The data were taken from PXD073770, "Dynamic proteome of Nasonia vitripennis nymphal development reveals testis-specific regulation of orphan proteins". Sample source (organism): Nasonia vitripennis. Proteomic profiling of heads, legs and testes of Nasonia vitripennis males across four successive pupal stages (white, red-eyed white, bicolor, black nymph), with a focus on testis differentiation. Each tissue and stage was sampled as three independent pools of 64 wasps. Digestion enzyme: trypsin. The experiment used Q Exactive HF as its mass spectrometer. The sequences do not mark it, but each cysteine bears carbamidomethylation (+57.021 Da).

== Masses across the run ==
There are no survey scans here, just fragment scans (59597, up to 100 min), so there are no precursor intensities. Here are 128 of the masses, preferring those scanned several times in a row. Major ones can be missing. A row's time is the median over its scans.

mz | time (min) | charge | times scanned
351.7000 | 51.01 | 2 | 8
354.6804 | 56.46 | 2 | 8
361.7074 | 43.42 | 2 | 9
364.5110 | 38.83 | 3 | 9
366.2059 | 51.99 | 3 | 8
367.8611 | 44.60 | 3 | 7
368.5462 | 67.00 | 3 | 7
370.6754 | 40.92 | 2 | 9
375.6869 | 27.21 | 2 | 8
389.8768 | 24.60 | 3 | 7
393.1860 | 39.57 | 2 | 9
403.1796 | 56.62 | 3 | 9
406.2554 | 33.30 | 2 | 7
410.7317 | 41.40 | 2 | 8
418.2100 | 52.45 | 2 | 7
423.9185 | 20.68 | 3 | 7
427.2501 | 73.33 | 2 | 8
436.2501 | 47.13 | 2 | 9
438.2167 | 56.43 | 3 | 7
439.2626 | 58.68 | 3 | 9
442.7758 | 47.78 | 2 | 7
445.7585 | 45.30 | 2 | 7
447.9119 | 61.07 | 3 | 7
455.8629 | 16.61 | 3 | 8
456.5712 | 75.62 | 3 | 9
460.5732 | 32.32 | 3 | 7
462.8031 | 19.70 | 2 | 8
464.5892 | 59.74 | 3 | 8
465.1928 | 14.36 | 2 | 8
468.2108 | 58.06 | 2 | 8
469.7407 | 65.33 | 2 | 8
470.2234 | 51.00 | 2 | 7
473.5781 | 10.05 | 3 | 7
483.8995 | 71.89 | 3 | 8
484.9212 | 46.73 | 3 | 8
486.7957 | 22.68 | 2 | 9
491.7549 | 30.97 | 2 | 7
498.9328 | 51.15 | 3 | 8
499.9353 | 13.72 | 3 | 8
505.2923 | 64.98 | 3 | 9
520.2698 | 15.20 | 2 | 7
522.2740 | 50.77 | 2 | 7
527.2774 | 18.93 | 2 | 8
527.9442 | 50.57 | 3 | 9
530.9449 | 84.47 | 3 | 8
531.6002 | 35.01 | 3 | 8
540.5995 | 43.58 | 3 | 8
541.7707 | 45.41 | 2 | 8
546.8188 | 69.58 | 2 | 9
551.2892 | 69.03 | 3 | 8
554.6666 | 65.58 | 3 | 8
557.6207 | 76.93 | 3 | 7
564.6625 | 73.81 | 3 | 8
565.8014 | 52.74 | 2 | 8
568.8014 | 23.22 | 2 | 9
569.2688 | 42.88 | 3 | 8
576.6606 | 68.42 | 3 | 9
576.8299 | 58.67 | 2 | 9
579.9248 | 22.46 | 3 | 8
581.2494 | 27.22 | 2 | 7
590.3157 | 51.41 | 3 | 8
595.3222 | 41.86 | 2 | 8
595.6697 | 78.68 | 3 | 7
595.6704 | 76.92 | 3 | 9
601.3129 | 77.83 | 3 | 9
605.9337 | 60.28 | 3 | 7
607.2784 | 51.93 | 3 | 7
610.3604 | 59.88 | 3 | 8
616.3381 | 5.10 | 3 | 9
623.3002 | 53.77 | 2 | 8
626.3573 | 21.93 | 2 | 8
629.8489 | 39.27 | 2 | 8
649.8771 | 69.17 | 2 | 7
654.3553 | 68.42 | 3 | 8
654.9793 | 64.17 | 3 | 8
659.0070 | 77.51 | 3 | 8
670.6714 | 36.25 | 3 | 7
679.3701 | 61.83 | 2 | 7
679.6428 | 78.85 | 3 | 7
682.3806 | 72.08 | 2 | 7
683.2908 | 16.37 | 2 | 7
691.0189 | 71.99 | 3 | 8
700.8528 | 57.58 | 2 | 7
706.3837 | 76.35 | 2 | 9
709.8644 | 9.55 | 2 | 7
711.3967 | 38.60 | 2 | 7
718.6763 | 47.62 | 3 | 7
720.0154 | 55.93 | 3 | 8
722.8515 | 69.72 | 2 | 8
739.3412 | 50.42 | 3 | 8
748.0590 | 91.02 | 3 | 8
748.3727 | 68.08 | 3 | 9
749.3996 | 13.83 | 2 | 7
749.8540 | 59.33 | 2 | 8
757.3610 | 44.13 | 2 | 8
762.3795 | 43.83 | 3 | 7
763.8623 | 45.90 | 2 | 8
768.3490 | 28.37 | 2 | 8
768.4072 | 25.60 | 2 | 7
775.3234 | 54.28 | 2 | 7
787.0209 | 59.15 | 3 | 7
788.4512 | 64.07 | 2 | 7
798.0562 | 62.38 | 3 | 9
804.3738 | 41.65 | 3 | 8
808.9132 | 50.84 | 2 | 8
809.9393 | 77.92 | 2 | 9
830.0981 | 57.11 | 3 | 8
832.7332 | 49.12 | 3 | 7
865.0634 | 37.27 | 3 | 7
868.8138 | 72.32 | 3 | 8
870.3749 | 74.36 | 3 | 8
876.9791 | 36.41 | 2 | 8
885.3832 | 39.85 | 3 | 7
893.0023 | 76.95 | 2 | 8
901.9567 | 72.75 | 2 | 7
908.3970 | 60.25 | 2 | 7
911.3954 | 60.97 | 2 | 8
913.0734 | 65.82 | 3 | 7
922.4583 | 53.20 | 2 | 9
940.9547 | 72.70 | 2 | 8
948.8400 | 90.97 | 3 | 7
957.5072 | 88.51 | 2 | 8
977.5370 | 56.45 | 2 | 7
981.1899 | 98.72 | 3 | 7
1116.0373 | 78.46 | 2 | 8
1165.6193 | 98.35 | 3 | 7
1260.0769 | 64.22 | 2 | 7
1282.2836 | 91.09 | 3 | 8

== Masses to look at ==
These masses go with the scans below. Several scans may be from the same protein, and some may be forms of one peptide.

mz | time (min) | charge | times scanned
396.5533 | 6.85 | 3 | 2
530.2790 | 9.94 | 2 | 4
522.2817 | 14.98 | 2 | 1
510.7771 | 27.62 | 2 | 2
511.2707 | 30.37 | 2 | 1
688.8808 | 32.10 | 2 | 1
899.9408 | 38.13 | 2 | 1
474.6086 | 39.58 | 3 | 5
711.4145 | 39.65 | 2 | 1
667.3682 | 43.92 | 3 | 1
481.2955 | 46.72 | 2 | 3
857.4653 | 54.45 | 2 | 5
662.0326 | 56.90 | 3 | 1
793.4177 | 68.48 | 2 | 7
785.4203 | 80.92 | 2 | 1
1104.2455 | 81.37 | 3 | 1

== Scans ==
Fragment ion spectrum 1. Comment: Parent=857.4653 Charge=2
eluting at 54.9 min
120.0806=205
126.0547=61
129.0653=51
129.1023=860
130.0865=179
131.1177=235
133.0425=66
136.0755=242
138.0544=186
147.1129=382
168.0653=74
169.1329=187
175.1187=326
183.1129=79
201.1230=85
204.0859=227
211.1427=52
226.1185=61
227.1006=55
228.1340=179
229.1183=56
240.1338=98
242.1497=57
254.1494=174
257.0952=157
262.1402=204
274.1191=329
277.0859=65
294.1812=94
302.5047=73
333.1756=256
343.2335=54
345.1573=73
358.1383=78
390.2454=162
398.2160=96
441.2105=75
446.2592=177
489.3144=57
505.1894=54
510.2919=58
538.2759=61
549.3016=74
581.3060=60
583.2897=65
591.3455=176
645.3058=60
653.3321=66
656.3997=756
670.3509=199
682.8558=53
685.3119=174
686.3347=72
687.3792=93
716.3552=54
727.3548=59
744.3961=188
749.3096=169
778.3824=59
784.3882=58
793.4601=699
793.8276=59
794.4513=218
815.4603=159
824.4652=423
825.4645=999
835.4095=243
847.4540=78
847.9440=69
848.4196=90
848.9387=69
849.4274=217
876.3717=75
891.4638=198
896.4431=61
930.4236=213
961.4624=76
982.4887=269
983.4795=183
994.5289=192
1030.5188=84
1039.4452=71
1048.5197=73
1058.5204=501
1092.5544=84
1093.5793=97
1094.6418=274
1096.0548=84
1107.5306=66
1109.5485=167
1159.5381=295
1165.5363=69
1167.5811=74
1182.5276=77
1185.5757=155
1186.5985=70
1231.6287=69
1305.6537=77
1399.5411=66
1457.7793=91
Explained peaks: 825.4645 p-CH4SO^2 | 129.1023 y1-H2O | 656.3997 y6 | 1058.5204 b10 | 147.1129 y1 | 333.1756 y3 | 262.1402 y2 | 670.3509 b7 | 994.5289 b10-CH4SO | 130.0865 y1-NH3 | 446.2592 y4 | 240.1338 b2-NH3 | 1457.7793 y14 | 848.9387 p-NH3^2 | 653.3321 b7-NH3 | 682.8558 b13-NH3^2
Best match: KQGGLGEM[+15.9949]QIPLLADK
Est. probability: 90%
Close rivals: none close

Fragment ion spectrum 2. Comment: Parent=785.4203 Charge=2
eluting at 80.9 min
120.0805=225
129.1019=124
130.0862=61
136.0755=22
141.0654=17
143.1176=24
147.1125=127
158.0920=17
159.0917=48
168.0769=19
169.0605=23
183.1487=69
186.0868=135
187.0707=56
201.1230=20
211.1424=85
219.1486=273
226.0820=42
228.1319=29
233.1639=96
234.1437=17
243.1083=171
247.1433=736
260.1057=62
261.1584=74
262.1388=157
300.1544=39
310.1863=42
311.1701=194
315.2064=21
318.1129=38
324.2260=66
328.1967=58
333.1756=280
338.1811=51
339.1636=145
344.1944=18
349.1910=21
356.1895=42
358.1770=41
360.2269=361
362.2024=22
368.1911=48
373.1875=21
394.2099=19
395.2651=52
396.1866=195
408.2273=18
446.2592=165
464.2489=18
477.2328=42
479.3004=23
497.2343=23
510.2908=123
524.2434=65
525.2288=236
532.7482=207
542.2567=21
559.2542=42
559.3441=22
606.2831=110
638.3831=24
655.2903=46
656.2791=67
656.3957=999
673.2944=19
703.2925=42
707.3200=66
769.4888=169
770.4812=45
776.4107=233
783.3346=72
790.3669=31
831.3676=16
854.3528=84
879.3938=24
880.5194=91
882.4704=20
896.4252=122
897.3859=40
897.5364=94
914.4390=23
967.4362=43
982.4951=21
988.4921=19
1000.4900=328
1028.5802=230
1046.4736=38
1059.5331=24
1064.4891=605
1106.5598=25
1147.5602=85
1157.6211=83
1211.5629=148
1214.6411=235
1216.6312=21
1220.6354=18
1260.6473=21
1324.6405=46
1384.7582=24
Compared with scan 1, this peptide measures about 144.09 Da lighter. Shared peaks include that scan's y1, y2, y3, y4 and y6. Shifted by that mass: scan 1's b10 to 914.4390 (b9 here).
Explained peaks: 656.3957 y6 | 333.1756 y3 | 525.2288 b6-NH3 | 1214.6411 y11 | 776.4107 p-H2O^2 | 1028.5802 y9 | 396.1866 b5-NH3 | 243.1083 b3 | 446.2592 y4 | 262.1388 y2 | 339.1636 b4-NH3 | 186.0868 b2 | 147.1125 y1 | 129.1019 y1-H2O | 510.2908 int. PLLAD | 896.4252 b9-H2O | 897.5364 y8 | 880.5194 y8-NH3 | 211.1424 int. IP | 1157.6211 y10 | 183.1487 int. IP-CO | 324.2260 int. IPL | 524.2434 b6-H2O | 260.1057 int. MQ | 130.0862 y1-NH3 | 328.1967 a4 | 187.0707 int. GE | 395.2651 int. PLLA | 338.1811 b4-H2O | 655.2903 b7-H2O | 226.0820 b3-NH3 | 356.1895 b4 | 300.1544 int. LGE | 318.1129 int. GEM | 228.1319 int. GGL | 1106.5598 b11-H2O | 1384.7582 y13 | 638.3831 y6-H2O | 914.4390 b9 | 169.0605 b2-NH3 | 559.3441 y5 | 373.1875 int. MQI | 542.2567 b6 | 168.0769 b2-H2O | 673.2944 b7 | 1220.6354 b12-NH3 | 158.0920 a2
Best match: QGGLGEMQIPLLADK
Est. probability: 99%
Close rivals: none close
Probably co-isolated: VFLFPLM[+15.9949]TEDQSK/2 at m/z 785.89, with 234.1437 y2 | 247.1433 b2 | 360.2269 b3 | 362.2024 y3 | 477.2328 y4 | 707.3200 y6 | 854.3528 y7 | 967.4362 y8 | 1064.4891 y9 | 1211.5629 y10 | 1324.6405 y11

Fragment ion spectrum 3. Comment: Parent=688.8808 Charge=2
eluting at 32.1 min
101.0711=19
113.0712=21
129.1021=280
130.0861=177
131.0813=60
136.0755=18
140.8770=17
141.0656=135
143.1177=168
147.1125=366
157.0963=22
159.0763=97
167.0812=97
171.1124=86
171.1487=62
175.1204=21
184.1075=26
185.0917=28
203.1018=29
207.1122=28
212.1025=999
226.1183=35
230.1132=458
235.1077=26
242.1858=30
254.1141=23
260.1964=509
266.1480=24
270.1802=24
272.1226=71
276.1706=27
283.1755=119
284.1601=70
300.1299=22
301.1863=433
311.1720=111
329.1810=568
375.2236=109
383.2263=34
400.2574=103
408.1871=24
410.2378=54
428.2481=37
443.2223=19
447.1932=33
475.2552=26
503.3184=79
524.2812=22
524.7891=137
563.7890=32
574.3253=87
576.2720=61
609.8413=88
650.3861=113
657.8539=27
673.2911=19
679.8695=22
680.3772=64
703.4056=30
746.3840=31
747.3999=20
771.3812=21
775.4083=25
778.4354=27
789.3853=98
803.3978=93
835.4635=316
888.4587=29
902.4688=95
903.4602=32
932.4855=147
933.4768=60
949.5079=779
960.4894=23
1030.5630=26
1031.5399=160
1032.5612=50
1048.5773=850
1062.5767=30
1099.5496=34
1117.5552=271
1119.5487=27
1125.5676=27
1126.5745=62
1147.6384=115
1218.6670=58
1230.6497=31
Explained peaks: 212.1025 b3-H2O | 1048.5773 y9 | 949.5079 y8 | 329.1810 b4 | 260.1964 y2 | 230.1132 b3 | 301.1863 a4 | 147.1125 y1 | 835.4635 y7 | 129.1021 y1-H2O | 1117.5552 b11 | 130.0861 y1-NH3 | 143.1177 int. AV-CO | 1031.5399 y9-NH3 | 932.4855 y8-NH3 | 524.7891 y9^2 | 141.0656 b2-H2O | 1147.6384 y10 | 650.3861 y5 | 311.1720 b4-H2O | 375.2236 y3 | 400.2574 a5 | 159.0763 b2 | 609.8413 y11^2 | 574.3253 y10^2 | 171.1124 int. AV | 503.3184 y4 | 131.0813 a2 | 1218.6670 y11 | 410.2378 b5-H2O | 428.2481 b5 | 1099.5496 b11-H2O | 1230.6497 b12 | 242.1858 y2-H2O | 276.1706 int. FK | 778.4354 y6 | 1030.5630 y9-H2O | 475.2552 y8^2 | 270.1802 int. AVV | 300.1299 int. NGQ | 524.2812 b6-H2O | 679.8695 p-H2O^2 | 101.0711 immonium Q
Best match: GTAVVNGQFKDIK
Est. probability: 99%
Close rivals: none close

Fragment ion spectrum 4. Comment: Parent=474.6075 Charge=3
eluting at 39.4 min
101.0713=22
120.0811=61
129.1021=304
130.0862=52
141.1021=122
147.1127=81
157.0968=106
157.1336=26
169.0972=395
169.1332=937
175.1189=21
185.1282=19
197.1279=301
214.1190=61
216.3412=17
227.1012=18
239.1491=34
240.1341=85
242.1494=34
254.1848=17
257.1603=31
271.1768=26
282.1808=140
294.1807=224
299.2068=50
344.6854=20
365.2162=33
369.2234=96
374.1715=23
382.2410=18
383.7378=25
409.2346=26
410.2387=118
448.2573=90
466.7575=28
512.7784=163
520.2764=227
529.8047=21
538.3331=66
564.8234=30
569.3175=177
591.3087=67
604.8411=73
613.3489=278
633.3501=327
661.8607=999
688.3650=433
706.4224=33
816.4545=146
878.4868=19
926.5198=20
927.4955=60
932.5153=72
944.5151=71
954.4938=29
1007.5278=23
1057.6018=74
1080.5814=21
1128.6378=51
Explained peaks: 169.1332 a2 | 688.3650 y6 | 169.0972 int. PA | 129.1021 y1-H2O | 197.1279 b2 | 613.3489 y11^2 | 520.2764 y4 | 294.1807 b3 | 816.4545 y7 | 282.1808 int. PAI | 141.1021 int. PA-CO | 410.2387 int. PAIQ | 147.1127 y1 | 1057.6018 y9 | 604.8411 y11-NH3^2 | 944.5151 y8 | 591.3087 y5 | 538.3331 int. PAIQK | 120.0811 immonium F | 927.4955 y8-NH3 | 130.0862 y1-NH3 | 1128.6378 b11 | 242.1494 int. IQ | 365.2162 b4 | 257.1603 int. QK | 564.8234 b11^2 | 409.2346 y11^3 | 157.1336 int. AI-CO | 374.1715 int. PEF | 101.0713 immonium Q | 344.6854 y6^2 | 185.1282 int. AI | 227.1012 int. PE
Best match: PVPAIQKPAPEFK
Est. probability: 90%
Close rivals: none close

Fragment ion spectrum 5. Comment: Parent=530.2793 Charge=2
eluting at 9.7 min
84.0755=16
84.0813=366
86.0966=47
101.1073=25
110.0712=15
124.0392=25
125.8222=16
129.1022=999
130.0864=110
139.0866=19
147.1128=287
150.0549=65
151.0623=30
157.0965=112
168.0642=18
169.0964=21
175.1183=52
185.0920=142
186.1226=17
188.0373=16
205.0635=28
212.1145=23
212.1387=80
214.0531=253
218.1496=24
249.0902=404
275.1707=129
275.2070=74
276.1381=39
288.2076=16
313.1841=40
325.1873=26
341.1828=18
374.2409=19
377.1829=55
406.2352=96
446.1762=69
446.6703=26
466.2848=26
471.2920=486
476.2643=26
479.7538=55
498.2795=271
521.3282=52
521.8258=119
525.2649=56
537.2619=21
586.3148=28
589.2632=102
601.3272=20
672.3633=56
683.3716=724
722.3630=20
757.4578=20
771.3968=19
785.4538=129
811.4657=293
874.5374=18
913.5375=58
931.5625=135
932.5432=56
Explained peaks: 129.1022 y1-H2O | 683.3716 y7 | 471.2920 y5 | 249.0902 b2 | 84.0813 immonium K-NH3 | 811.4657 y8 | 147.1128 y1 | 498.2795 p-CH4SO^2 | 185.0920 b2-CH4SO | 275.1707 y3 | 157.0965 int. VG | 130.0864 y1-NH3 | 589.2632 b5 | 406.2352 y8^2 | 525.2649 b5-CH4SO | 479.7538 y9^2 | 377.1829 b3 | 313.1841 b3-CH4SO | 276.1381 int. M[+15.9949]K | 586.3148 y6 | 325.1873 int. PVGA | 101.1073 immonium K | 218.1496 y2 | 537.2619 int. PDPVGA | 374.2409 y4 | 341.1828 int. KPD
Best match: TM[+15.9949]KPDPVGAK
Est. probability: 99%
Close rivals: none close
Probably co-isolated: KGSSLQAIKK/2 at m/z 530.33, with 186.1226 b2 | 275.2070 y2 | 601.3272 b6 | 672.3633 b7 | 785.4538 b8 | 874.5374 y8

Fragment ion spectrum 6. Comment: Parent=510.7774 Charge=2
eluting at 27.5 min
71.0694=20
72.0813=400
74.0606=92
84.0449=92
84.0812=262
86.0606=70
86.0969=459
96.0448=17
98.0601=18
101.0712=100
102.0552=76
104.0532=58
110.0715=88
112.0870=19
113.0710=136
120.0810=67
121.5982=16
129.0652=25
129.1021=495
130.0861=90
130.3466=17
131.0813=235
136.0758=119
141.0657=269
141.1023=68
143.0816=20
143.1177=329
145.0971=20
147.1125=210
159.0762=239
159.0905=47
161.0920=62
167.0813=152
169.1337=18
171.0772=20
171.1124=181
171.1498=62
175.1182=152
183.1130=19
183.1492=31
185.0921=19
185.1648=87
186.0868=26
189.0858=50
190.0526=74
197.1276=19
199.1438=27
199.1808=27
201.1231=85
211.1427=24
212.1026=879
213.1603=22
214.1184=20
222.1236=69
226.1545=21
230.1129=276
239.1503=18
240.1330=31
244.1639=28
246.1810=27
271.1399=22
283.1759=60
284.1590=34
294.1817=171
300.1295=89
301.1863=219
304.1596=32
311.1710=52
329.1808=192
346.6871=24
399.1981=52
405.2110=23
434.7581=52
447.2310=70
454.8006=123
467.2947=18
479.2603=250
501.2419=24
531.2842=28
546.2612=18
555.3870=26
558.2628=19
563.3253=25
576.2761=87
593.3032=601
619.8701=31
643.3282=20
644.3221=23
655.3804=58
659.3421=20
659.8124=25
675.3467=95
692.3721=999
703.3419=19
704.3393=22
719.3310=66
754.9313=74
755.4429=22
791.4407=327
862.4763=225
Compared with scan 3, this peptide measures about 356.21 Da lighter. Recurring here: that scan's b2, b3, b4 and y1. Moved by the same mass, divided by the ion's charge: scan 3's y5 to 294.1817 (y2 here), y7 to 479.2603 (y4 here), y8 to 593.3032 (y5 here), y9 to 692.3721 (y6 here), y9^2 to 346.6871 (y6^2 here).
Explained peaks: 692.3721 y6 | 212.1026 b3-H2O | 593.3032 y5 | 129.1021 y1-H2O | 72.0813 immonium V | 143.1177 int. AV-CO | 791.4407 y7 | 230.1129 b3 | 141.0657 b2-H2O | 84.0812 immonium K-NH3 | 479.2603 y4 | 159.0762 b2 | 131.0813 a2 | 862.4763 y8 | 301.1863 a4 | 147.1125 y1 | 329.1808 b4 | 171.1124 int. AV | 294.1817 y2 | 101.0712 immonium Q | 675.3467 y6-NH3 | 74.0606 immonium T | 84.0449 immonium Q-NH3 | 130.0861 y1-NH3 | 300.1295 int. NGQ | 576.2761 y5-NH3 | 120.0810 immonium F | 171.1498 int. VV-CO | 311.1710 b4-H2O | 399.1981 int. VNGQ | 199.1438 int. VV | 186.0868 int. GQ | 346.6871 y6^2 | 405.2110 y3-NH3 | 271.1399 int. VNG | 214.1184 int. VN
Best match: GTAVVNGQFK
Est. probability: 99%
Close rivals: none close

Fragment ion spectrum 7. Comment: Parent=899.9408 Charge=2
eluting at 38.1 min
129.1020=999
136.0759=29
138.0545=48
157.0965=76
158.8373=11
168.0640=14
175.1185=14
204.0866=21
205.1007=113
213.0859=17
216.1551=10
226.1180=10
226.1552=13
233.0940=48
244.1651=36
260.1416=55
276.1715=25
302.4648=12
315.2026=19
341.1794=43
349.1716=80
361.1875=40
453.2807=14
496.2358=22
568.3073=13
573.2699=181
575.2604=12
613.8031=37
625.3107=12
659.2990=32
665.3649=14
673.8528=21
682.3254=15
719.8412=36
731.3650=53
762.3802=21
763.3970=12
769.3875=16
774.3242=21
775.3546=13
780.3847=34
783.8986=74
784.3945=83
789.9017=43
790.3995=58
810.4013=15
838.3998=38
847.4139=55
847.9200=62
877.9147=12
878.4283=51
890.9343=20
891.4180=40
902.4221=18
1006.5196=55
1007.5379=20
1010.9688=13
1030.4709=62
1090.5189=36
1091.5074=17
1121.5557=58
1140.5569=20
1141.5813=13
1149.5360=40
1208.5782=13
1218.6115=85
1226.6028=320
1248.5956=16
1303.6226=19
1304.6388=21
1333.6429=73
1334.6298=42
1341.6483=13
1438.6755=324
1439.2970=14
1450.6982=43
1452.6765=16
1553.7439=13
Explained peaks: 129.1020 int. VG-CO | 1438.6755 y13 | 1226.6028 y11 | 573.2699 b5 | 205.1007 a2 | 784.3945 y14^2 iso1 | 349.1716 y3 | 157.0965 int. VG | 783.8986 y14^2 | 1030.4709 y9 | 847.9200 b15^2 iso1 | 790.3995 b14^2 iso1 | 260.1416 int. MK | 847.4139 b15^2 | 233.0940 b2 | 789.9017 b14^2 | 1450.6982 b13 | 341.1794 int. KPD | 361.1875 b3 | 891.4180 p-NH3^2 | 838.3998 b15-H2O^2 | 613.8031 y11^2 | 719.8412 y13^2 | 659.2990 y5 | 136.0759 immonium Y | 276.1715 int. FK | 496.2358 y4 | 774.3242 y6 | 1007.5379 b10-H2O | 1140.5569 b11 | 890.9343 p-H2O^2 | 1303.6226 b12 | 902.4221 y7 | 213.0859 int. PD | 769.3875 b7 | 453.2807 int. PVGAK | 568.3073 int. PVGAKD | 226.1552 int. KP | 1341.6483 y12 | 1208.5782 y11-H2O
Best match: TMKPDPVGAKDYFKDS
Est. probability: 99%
Close rivals: none close

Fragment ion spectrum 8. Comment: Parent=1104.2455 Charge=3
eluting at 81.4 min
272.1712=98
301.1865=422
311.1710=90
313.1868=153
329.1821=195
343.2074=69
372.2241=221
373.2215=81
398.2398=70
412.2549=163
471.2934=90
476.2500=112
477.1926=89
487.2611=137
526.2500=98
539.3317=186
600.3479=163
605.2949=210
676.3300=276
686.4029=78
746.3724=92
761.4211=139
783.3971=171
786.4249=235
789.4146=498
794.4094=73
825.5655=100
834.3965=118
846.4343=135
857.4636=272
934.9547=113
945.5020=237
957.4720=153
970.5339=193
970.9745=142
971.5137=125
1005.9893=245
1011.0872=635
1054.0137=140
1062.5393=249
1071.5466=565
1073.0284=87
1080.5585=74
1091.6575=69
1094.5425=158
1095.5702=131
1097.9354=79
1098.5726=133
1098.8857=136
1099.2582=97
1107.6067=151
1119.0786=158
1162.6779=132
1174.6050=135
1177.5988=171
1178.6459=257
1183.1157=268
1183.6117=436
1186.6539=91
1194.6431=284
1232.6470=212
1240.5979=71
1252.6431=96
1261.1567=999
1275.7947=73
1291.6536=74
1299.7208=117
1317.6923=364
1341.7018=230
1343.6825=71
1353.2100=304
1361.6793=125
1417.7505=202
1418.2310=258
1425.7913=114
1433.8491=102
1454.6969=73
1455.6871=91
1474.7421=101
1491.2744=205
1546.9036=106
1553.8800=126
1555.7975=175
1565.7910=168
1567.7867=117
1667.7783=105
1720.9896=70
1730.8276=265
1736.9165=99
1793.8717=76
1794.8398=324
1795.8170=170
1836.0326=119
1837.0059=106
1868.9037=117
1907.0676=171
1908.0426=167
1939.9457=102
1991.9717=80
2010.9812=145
Explained peaks: 1261.1567 y23^2 | 789.4146 b7 | 1183.6117 y21^2 iso1 | 301.1865 a3 | 1317.6923 y24^2 | 1353.2100 y25^2 | 1194.6431 y10 | 676.3300 b6 | 857.4636 y7 | 1183.1157 y21^2 | 1062.5393 y19^2 | 1005.9893 y18^2 | 945.5020 b9 | 786.4249 y6 | 1341.7018 y11 | 1232.6470 y22^2 | 605.2949 b5 | 1491.2744 y27^2 | 1417.7505 y26^2 | 329.1821 b3 | 970.5339 y8 | 1555.7975 y28^2 | 1177.5988 y10-NH3 | 783.3971 y13^2 | 1565.7910 y13 | 600.3479 y5 | 1119.0786 y20^2 | 1107.6067 y9 | 2010.9812 y18 | 1054.0137 y19-NH3^2 | 761.4211 a7 | 487.2611 y4 | 846.4343 b8 | 1174.6050 y21-NH3^2 | 1299.7208 b12 | 1868.9037 y16 | 934.9547 y16^2 | 476.2500 b4 | 1939.9457 y17 | 272.1712 y2 | 1252.6431 y23-NH3^2 | 1186.6539 b11 | 311.1710 b3-H2O | 373.2215 y3 | 398.2398 int. IGVQ
Best match: AKEFEAIGVQLIAASTDSHFSHLAWINTPR selected as M+1
Est. probability: 99%
Close rivals: none close

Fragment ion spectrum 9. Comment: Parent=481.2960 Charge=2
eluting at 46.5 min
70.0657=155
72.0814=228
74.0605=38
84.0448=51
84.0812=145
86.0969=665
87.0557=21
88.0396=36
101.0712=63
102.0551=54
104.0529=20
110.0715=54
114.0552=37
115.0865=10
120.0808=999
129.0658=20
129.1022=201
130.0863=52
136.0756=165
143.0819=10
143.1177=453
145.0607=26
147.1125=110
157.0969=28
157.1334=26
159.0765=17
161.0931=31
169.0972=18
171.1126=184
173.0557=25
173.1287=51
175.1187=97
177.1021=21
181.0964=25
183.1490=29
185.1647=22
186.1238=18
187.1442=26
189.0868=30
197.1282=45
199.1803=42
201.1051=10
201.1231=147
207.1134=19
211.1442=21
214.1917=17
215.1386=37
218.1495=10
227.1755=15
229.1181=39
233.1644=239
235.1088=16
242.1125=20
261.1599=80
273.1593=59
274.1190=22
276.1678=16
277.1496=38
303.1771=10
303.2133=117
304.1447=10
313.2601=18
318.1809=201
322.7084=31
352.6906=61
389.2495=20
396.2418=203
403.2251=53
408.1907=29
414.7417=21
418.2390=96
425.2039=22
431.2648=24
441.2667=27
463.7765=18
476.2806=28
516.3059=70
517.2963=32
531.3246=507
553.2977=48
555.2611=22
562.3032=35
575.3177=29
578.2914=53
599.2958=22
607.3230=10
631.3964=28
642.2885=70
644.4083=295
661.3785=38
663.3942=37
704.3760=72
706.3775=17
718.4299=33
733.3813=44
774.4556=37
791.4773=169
Explained peaks: 120.0808 immonium F | 86.0969 immonium L/I | 531.3246 y4 | 143.1177 a2 | 644.4083 y5 | 233.1644 int. LF-CO | 396.2418 y6^2 | 129.1022 y1-H2O | 318.1809 b3 | 171.1126 b2 | 791.4773 y6 | 201.1231 int. ID-CO | 84.0812 immonium K-NH3 | 303.2133 y2 | 147.1125 y1 | 418.2390 y3 | 261.1599 int. LF | 130.0863 y1-NH3 | 199.1803 int. II-CO | 229.1181 int. ID | 774.4556 y6-NH3 | 88.0396 immonium D | 322.7084 y5^2 | 431.2648 b4 | 227.1755 int. II
Best match: GLFIIDRK
Est. probability: 99%
Close rivals: none close

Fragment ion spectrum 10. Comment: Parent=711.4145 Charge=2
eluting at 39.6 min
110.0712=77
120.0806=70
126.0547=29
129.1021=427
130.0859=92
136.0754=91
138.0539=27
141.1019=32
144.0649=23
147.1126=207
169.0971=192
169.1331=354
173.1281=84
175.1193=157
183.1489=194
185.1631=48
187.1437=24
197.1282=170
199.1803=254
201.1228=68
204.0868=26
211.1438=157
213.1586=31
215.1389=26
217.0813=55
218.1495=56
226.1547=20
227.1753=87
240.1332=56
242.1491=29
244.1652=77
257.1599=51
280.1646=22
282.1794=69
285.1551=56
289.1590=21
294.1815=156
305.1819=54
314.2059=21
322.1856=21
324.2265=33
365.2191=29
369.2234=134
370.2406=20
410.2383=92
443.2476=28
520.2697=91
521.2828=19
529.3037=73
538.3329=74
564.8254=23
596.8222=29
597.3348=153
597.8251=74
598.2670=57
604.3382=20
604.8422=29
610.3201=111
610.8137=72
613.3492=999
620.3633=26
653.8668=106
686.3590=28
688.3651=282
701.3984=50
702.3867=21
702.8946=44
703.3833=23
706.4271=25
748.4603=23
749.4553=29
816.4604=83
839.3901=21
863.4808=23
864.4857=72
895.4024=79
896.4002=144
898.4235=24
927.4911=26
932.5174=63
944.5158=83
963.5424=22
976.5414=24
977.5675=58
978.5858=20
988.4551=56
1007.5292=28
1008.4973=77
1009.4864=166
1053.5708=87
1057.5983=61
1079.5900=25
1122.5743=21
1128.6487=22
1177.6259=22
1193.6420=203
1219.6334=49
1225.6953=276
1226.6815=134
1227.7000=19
Same neutral mass as scan 4, in a different charge state and at about the same time. Shared peaks include that scan's b11^2, y1, y4, y6, y7, y8, y9 and y11^2.
Explained peaks: 613.3492 y11^2 | 129.1021 y1-H2O | 169.1331 a2 | 688.3651 y6 | 1225.6953 y11 | 147.1126 y1 | 197.1282 b2 | 294.1815 b3 | 653.8668 y12-H2O^2 | 410.2383 int. PAIQ | 130.0859 y1-NH3 | 520.2697 y4 | 944.5158 y8 | 816.4604 y7 | 538.3329 int. PAIQK | 529.3037 y9^2 | 120.0806 immonium F | 282.1794 int. PAI | 1057.5983 y9 | 702.8946 p-NH3^2 | 365.2191 b4 | 604.8422 y11-NH3^2 | 927.4911 y8-NH3 | 564.8254 b11^2 | 1128.6487 b11 | 604.3382 y11-H2O^2
Best match: PVPAIQKPAPEFK
Est. probability: 99%
Close rivals: none close

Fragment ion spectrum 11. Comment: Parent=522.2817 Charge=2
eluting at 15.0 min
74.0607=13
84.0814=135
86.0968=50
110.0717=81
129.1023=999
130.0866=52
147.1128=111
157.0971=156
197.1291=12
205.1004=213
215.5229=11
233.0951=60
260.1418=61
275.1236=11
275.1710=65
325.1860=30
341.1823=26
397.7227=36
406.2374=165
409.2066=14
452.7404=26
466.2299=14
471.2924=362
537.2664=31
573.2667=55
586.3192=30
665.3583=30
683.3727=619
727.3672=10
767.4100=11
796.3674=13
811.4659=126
Against scan 5, this peptide measures about 16.00 Da lighter. Shared peaks include that scan's y1, y3, y5, y6, y7, y8 and y8^2. Moved by the same mass: scan 5's b2 to 233.0951, b5 to 573.2667.
Explained peaks: 129.1023 y1-H2O | 683.3727 y7 | 471.2924 y5 | 205.1004 a2 | 406.2374 y8^2 | 157.0971 int. VG | 84.0814 immonium K-NH3 | 811.4659 y8 | 147.1128 y1 | 275.1710 y3 | 260.1418 int. MK | 233.0951 b2 | 573.2667 b5 | 130.0866 y1-NH3 | 397.7227 y8-NH3^2 | 537.2664 int. PDPVGA | 665.3583 y7-H2O | 325.1860 int. PVGA | 586.3192 y6 | 341.1823 int. KPD | 409.2066 int. PDPV | 466.2299 int. PDPVG | 74.0607 a1 | 197.1291 int. PV
Best match: TMKPDPVGAK
Est. probability: 99%
Close rivals: none close

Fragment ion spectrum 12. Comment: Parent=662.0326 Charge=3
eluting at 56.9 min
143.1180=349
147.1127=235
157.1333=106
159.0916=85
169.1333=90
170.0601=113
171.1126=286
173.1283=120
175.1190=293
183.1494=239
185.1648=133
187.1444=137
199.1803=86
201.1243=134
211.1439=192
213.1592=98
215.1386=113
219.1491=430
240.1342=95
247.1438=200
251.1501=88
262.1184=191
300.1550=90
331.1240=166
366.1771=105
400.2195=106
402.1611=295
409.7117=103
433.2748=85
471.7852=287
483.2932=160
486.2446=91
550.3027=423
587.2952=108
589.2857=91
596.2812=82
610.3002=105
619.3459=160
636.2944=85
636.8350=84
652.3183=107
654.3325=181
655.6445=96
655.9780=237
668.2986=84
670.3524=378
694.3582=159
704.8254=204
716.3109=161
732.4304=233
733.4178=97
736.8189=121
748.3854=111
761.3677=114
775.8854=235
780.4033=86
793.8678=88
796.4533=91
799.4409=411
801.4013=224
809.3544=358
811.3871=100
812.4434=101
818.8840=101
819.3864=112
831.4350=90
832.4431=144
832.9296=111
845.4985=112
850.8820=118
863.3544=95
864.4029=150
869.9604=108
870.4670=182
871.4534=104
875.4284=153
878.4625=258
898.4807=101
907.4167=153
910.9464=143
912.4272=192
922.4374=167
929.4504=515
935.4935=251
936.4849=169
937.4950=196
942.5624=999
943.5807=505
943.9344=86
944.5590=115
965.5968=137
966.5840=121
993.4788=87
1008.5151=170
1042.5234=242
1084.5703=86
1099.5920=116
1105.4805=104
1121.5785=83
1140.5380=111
Explained peaks: 942.5624 y9 | 929.4504 b9 | 670.3524 b7 | 471.7852 y9^2 | 1042.5234 b10 | 147.1127 y1 | 732.4304 y7 | 801.4013 b8 | 912.4272 b9-NH3 | 619.3459 y6 | 201.1243 y2-NH3 | 845.4985 y8 | 240.1342 b2-NH3 | 300.1550 int. LGE | 433.2748 y4 | 1121.5785 b11-H2O
Best match: KQGGLGEMQIPLLADKSAK
Est. probability: 99%
Close rivals: none close
Probably co-isolated: VAIDLHMVEIM[+15.9949]EM[+15.9949]QHR/3 at m/z 661.99, with 171.1126 b2 | 175.1190 y1 | 716.3109 y5 | 780.4033 b7 | 863.3544 y6 | 1008.5151 b9 | 1105.4805 y8

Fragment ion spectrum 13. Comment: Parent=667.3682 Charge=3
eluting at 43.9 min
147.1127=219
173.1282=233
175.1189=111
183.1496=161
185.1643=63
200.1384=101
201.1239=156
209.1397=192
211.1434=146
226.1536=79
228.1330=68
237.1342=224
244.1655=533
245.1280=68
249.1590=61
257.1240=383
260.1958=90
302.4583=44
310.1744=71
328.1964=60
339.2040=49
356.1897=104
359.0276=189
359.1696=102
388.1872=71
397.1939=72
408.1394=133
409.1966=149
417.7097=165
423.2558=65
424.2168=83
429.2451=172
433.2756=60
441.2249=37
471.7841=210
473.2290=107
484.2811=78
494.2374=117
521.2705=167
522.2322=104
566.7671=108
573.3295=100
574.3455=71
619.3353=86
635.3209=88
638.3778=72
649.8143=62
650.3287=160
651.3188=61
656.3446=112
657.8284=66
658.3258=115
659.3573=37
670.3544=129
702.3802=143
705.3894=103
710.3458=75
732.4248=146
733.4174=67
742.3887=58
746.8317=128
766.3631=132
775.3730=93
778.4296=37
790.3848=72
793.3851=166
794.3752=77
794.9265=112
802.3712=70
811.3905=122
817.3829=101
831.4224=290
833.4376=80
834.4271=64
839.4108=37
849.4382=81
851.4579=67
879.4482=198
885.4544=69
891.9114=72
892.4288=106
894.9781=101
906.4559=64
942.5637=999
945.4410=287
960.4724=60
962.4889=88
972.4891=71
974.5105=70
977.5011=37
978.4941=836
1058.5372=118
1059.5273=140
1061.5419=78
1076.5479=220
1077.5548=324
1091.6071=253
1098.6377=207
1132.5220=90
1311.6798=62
Relative to scan 12, this peptide measures about 16.01 Da heavier. Shared peaks include scan 12's b7, y1, y4, y6, y7, y9 and y9^2. Shifted by that mass: scan 12's b9 to 945.4410, b10 to 1058.5372.
Explained peaks: 942.5637 y9 | 945.4410 b9 | 147.1127 y1 | 471.7841 y9^2 | 201.1239 y2-NH3 | 409.1966 b8^2 | 732.4248 y7 | 670.3544 b7 | 1058.5372 b10 | 473.2290 b9^2 | 200.1384 y2-H2O | 817.3829 b8 | 619.3353 y6 | 484.2811 b5 | 310.1744 y6^2 | 228.1330 int. GGL | 423.2558 y8^2 | 433.2756 y4 | 339.2040 int. QIP
Best match: KQGGLGEM[+15.9949]QIPLLADKSAK
Est. probability: 99%
Close rivals: none close
Probably co-isolated: GAQVFEETPVTR/2 at m/z 667.34, with 175.1189 y1 | 257.1240 b3 | 356.1897 b4 | 702.3802 y6 | 831.4224 y7 | 978.4941 y8 | 1077.5548 y9

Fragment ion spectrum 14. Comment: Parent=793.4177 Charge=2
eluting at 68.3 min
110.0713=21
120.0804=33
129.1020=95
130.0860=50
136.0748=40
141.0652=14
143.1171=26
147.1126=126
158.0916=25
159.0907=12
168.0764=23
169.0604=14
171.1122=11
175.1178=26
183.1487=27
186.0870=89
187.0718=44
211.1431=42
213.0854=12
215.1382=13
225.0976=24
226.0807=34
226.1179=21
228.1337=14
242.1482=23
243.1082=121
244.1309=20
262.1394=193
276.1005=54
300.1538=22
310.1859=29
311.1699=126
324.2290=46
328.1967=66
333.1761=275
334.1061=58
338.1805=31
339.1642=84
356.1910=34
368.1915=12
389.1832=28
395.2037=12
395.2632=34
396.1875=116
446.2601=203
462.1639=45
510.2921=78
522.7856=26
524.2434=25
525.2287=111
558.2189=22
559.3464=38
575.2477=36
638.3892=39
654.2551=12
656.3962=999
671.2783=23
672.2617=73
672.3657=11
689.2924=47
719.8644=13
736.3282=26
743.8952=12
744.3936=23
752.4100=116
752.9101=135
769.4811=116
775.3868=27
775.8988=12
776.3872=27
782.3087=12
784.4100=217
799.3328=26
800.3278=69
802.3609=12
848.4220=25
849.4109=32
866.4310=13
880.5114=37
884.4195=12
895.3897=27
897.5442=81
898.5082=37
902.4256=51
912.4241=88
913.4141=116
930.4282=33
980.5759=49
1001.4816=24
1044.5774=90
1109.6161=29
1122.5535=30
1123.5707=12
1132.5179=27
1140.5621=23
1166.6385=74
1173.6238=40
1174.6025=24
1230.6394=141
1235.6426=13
Relative to scan 2, the neutral mass is about 15.99 Da heavier. The peaks in common include that scan's b4, y1, y2, y3, y4, y5, y6 and y8. Moved by the same mass: that scan's b7 to 689.2924, b9 to 930.4282, y9 to 1044.5774, y10 to 1173.6238, y11 to 1230.6394.
Explained peaks: 656.3962 y6 | 333.1761 y3 | 784.4100 p-H2O^2 | 446.2601 y4 | 262.1394 y2 | 1230.6394 y11 | 147.1126 y1 | 243.1082 b3 | 913.4141 b9-NH3 | 396.1875 b5-NH3 | 769.4811 y7 | 525.2287 b6-NH3 | 129.1020 y1-H2O | 1044.5774 y9 | 186.0870 b2 | 912.4241 b9-H2O | 339.1642 b4-NH3 | 897.5442 y8 | 510.2921 int. PLLAD | 1166.6385 y11-CH4SO | 672.2617 b7-NH3 | 800.3278 b8-NH3 | 328.1967 a4 | 334.1061 int. GEM[+15.9949] | 276.1005 int. M[+15.9949]Q | 130.0860 y1-NH3 | 980.5759 y9-CH4SO | 689.2924 b7 | 324.2290 int. IPL | 462.1639 int. GEM[+15.9949]Q | 187.0718 int. GE | 211.1431 int. IP | 1173.6238 y10 | 638.3892 y6-H2O | 559.3464 y5 | 880.5114 y8-NH3 | 395.2632 int. PLLA | 356.1910 b4 | 226.0807 b3-NH3 | 930.4282 b9 | 338.1805 b4-H2O | 1122.5535 b11-H2O | 1109.6161 y10-CH4SO | 389.1832 int. M[+15.9949]QI | 183.1487 int. IP-CO | 799.3328 b8-H2O | 143.1171 int. GL-CO | 522.7856 y9^2 | 158.0916 a2 | 524.2434 b6-H2O | 225.0976 b3-H2O | 242.1482 int. QI | 1140.5621 b11 | 671.2783 b7-H2O | 168.0764 b2-H2O | 300.1538 int. LGE | 244.1309 y2-H2O | 169.0604 b2-NH3 | 228.1337 int. GGL | 866.4310 b9-CH4SO | 1235.6426 b12-H2O | 395.2037 b5-H2O | 171.1122 int. GL | 672.3657 y12^2
Best match: QGGLGEM[+15.9949]QIPLLADK
Est. probability: 99%
Close rivals: none close

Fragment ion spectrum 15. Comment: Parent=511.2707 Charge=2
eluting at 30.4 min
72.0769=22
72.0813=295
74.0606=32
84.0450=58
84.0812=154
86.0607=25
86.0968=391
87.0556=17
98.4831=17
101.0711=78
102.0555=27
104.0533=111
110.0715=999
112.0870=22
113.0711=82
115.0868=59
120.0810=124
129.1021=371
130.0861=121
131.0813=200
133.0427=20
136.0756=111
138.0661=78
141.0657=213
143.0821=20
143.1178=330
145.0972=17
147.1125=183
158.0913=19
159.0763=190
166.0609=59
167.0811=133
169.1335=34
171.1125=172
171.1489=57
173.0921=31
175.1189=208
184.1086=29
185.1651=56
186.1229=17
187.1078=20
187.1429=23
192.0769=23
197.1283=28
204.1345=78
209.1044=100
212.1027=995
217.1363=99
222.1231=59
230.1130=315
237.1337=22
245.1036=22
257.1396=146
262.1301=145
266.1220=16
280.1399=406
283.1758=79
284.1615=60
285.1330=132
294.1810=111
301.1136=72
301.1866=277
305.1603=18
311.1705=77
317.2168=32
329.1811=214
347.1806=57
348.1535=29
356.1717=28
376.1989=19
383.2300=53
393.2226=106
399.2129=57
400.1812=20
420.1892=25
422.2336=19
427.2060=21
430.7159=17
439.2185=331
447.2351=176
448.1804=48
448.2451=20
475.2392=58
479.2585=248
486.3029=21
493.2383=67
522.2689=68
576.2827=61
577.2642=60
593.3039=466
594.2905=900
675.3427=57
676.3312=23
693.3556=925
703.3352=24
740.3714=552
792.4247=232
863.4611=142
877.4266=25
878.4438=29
Relative to scan 6, this peptide measures about 0.99 Da heavier. Recurring here: that scan's b2, b3, b4, y1, y2 and y4. Shifted by that mass, divided by the ion's charge: that scan's y5 to 594.2905, y6 to 693.3556, y6^2 to 347.1806, y7 to 792.4247, y8 to 863.4611.
Explained peaks: 212.1027 b3-H2O | 693.3556 y6 | 594.2905 y5 | 129.1021 y1-H2O | 143.1178 int. AV-CO | 230.1130 b3 | 72.0813 immonium V | 301.1866 a4 | 479.2585 y4 | 792.4247 y7 | 329.1811 b4 | 141.0657 b2-H2O | 131.0813 a2 | 159.0763 b2 | 147.1125 y1 | 171.1125 int. AV | 84.0812 immonium K-NH3 | 863.4611 y8 | 120.0810 immonium F | 130.0861 y1-NH3 | 294.1810 y2 | 101.0711 immonium Q | 311.1705 b4-H2O | 301.1136 int. N[+0.9840]GQ | 577.2642 y5-NH3 | 84.0450 immonium Q-NH3 | 347.1806 y6^2 | 448.1804 int. N[+0.9840]GQF | 74.0606 immonium T | 173.0921 int. TA | 676.3312 y6-NH3 | 400.1812 int. VN[+0.9840]GQ | 145.0972 int. TA-CO
Best match: GTAVVN[+0.9840]GQFK
Est. probability: 95%
Close rivals: none close

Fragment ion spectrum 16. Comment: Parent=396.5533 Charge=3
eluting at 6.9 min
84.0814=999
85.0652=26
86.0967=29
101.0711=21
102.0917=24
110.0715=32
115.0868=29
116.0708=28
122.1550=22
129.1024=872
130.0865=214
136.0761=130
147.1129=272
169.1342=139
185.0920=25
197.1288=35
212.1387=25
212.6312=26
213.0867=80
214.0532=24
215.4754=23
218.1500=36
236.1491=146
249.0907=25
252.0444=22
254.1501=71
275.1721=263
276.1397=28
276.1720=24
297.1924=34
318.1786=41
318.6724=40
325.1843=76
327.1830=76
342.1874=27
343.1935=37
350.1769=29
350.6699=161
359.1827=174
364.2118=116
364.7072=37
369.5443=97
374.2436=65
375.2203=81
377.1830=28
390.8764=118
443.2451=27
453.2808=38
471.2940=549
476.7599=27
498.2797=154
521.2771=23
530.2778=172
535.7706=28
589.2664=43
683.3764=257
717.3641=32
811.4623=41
Relative to scan 5, this peptide measures about 128.09 Da heavier. Shared peaks include scan 5's y1, y2, y3, y4, y5, y7 and y8. Shifted by that mass: that scan's b2 to 377.1830 (b3 here), b5 to 717.3641 (b6 here).
Explained peaks: 84.0814 immonium K-NH3 | 129.1024 y1-H2O | 471.2940 y5 | 147.1129 y1 | 275.1721 y3 | 683.3764 y7 | 130.0865 y1-NH3 | 359.1827 b6^2 | 530.2778 y10^2 | 350.6699 b6-NH3^2 | 498.2797 y10-CH4SO^2 | 236.1491 y5^2 | 169.1342 int. PV-CO | 390.8764 p-NH3^3 | 375.2203 p-CH4SO^3 | 213.0867 int. PD | 254.1501 int. PVG | 374.2436 y4 | 811.4623 y8 | 218.1500 y2 | 197.1288 int. PV | 717.3641 b6 | 350.1769 b6-H2O^2 | 377.1830 b3 | 276.1397 int. M[+15.9949]K | 342.1874 y7^2 | 212.1387 b2-H2O | 185.0920 int. PD-CO | 249.0907 int. TM[+15.9949] | 521.2771 b10^2
Best match: KTM[+15.9949]KPDPVGAK
Est. probability: 99%
Close rivals: none close

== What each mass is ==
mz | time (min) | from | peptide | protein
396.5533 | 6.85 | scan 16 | KTM[+15.9949]KPDPVGAK | thioredoxin-dependent peroxiredoxin (A0A7M7LLE0)
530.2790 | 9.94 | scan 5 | TM[+15.9949]KPDPVGAK | thioredoxin-dependent peroxiredoxin (A0A7M7LLE0)
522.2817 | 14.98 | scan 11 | TMKPDPVGAK | thioredoxin-dependent peroxiredoxin (A0A7M7LLE0)
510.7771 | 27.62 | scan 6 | GTAVVNGQFK | thioredoxin-dependent peroxiredoxin (A0A7M7LLE0)
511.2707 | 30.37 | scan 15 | GTAVVN[+0.9840]GQFK | thioredoxin-dependent peroxiredoxin (A0A7M7LLE0)
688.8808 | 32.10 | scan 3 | GTAVVNGQFKDIK | thioredoxin-dependent peroxiredoxin (A0A7M7LLE0)
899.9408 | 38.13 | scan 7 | TMKPDPVGAKDYFKDS | thioredoxin-dependent peroxiredoxin (A0A7M7LLE0)
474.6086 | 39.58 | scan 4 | PVPAIQKPAPEFK | thioredoxin-dependent peroxiredoxin (A0A7M7LLE0)
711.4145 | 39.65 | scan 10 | PVPAIQKPAPEFK | thioredoxin-dependent peroxiredoxin (A0A7M7LLE0)
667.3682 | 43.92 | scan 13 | KQGGLGEM[+15.9949]QIPLLADKSAK | thioredoxin-dependent peroxiredoxin (A0A7M7LLE0)
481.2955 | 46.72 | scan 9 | GLFIIDRK | thioredoxin-dependent peroxiredoxin (A0A7M7LLE0)
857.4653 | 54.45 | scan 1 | KQGGLGEM[+15.9949]QIPLLADK | thioredoxin-dependent peroxiredoxin (A0A7M7LLE0)
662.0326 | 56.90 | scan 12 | KQGGLGEMQIPLLADKSAK | thioredoxin-dependent peroxiredoxin (A0A7M7LLE0)
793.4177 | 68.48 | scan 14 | QGGLGEM[+15.9949]QIPLLADK | thioredoxin-dependent peroxiredoxin (A0A7M7LLE0)
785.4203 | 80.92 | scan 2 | QGGLGEMQIPLLADK | thioredoxin-dependent peroxiredoxin (A0A7M7LLE0)
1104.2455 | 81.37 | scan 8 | AKEFEAIGVQLIAASTDSHFSHLAWINTPR selected as M+1 | thioredoxin-dependent peroxiredoxin (A0A7M7LLE0)

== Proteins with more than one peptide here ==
- Scans 1, 2, 3, 4, 5, 6, 7, 8, 9, 10, 11, 12, 13, 14, 15 and 16: 11 peptides of thioredoxin-dependent peroxiredoxin (100116729, A0A7M7LLE0). These scans cover residues 2-27, 60-108, 126-133 and 179-195 of its 195 residues.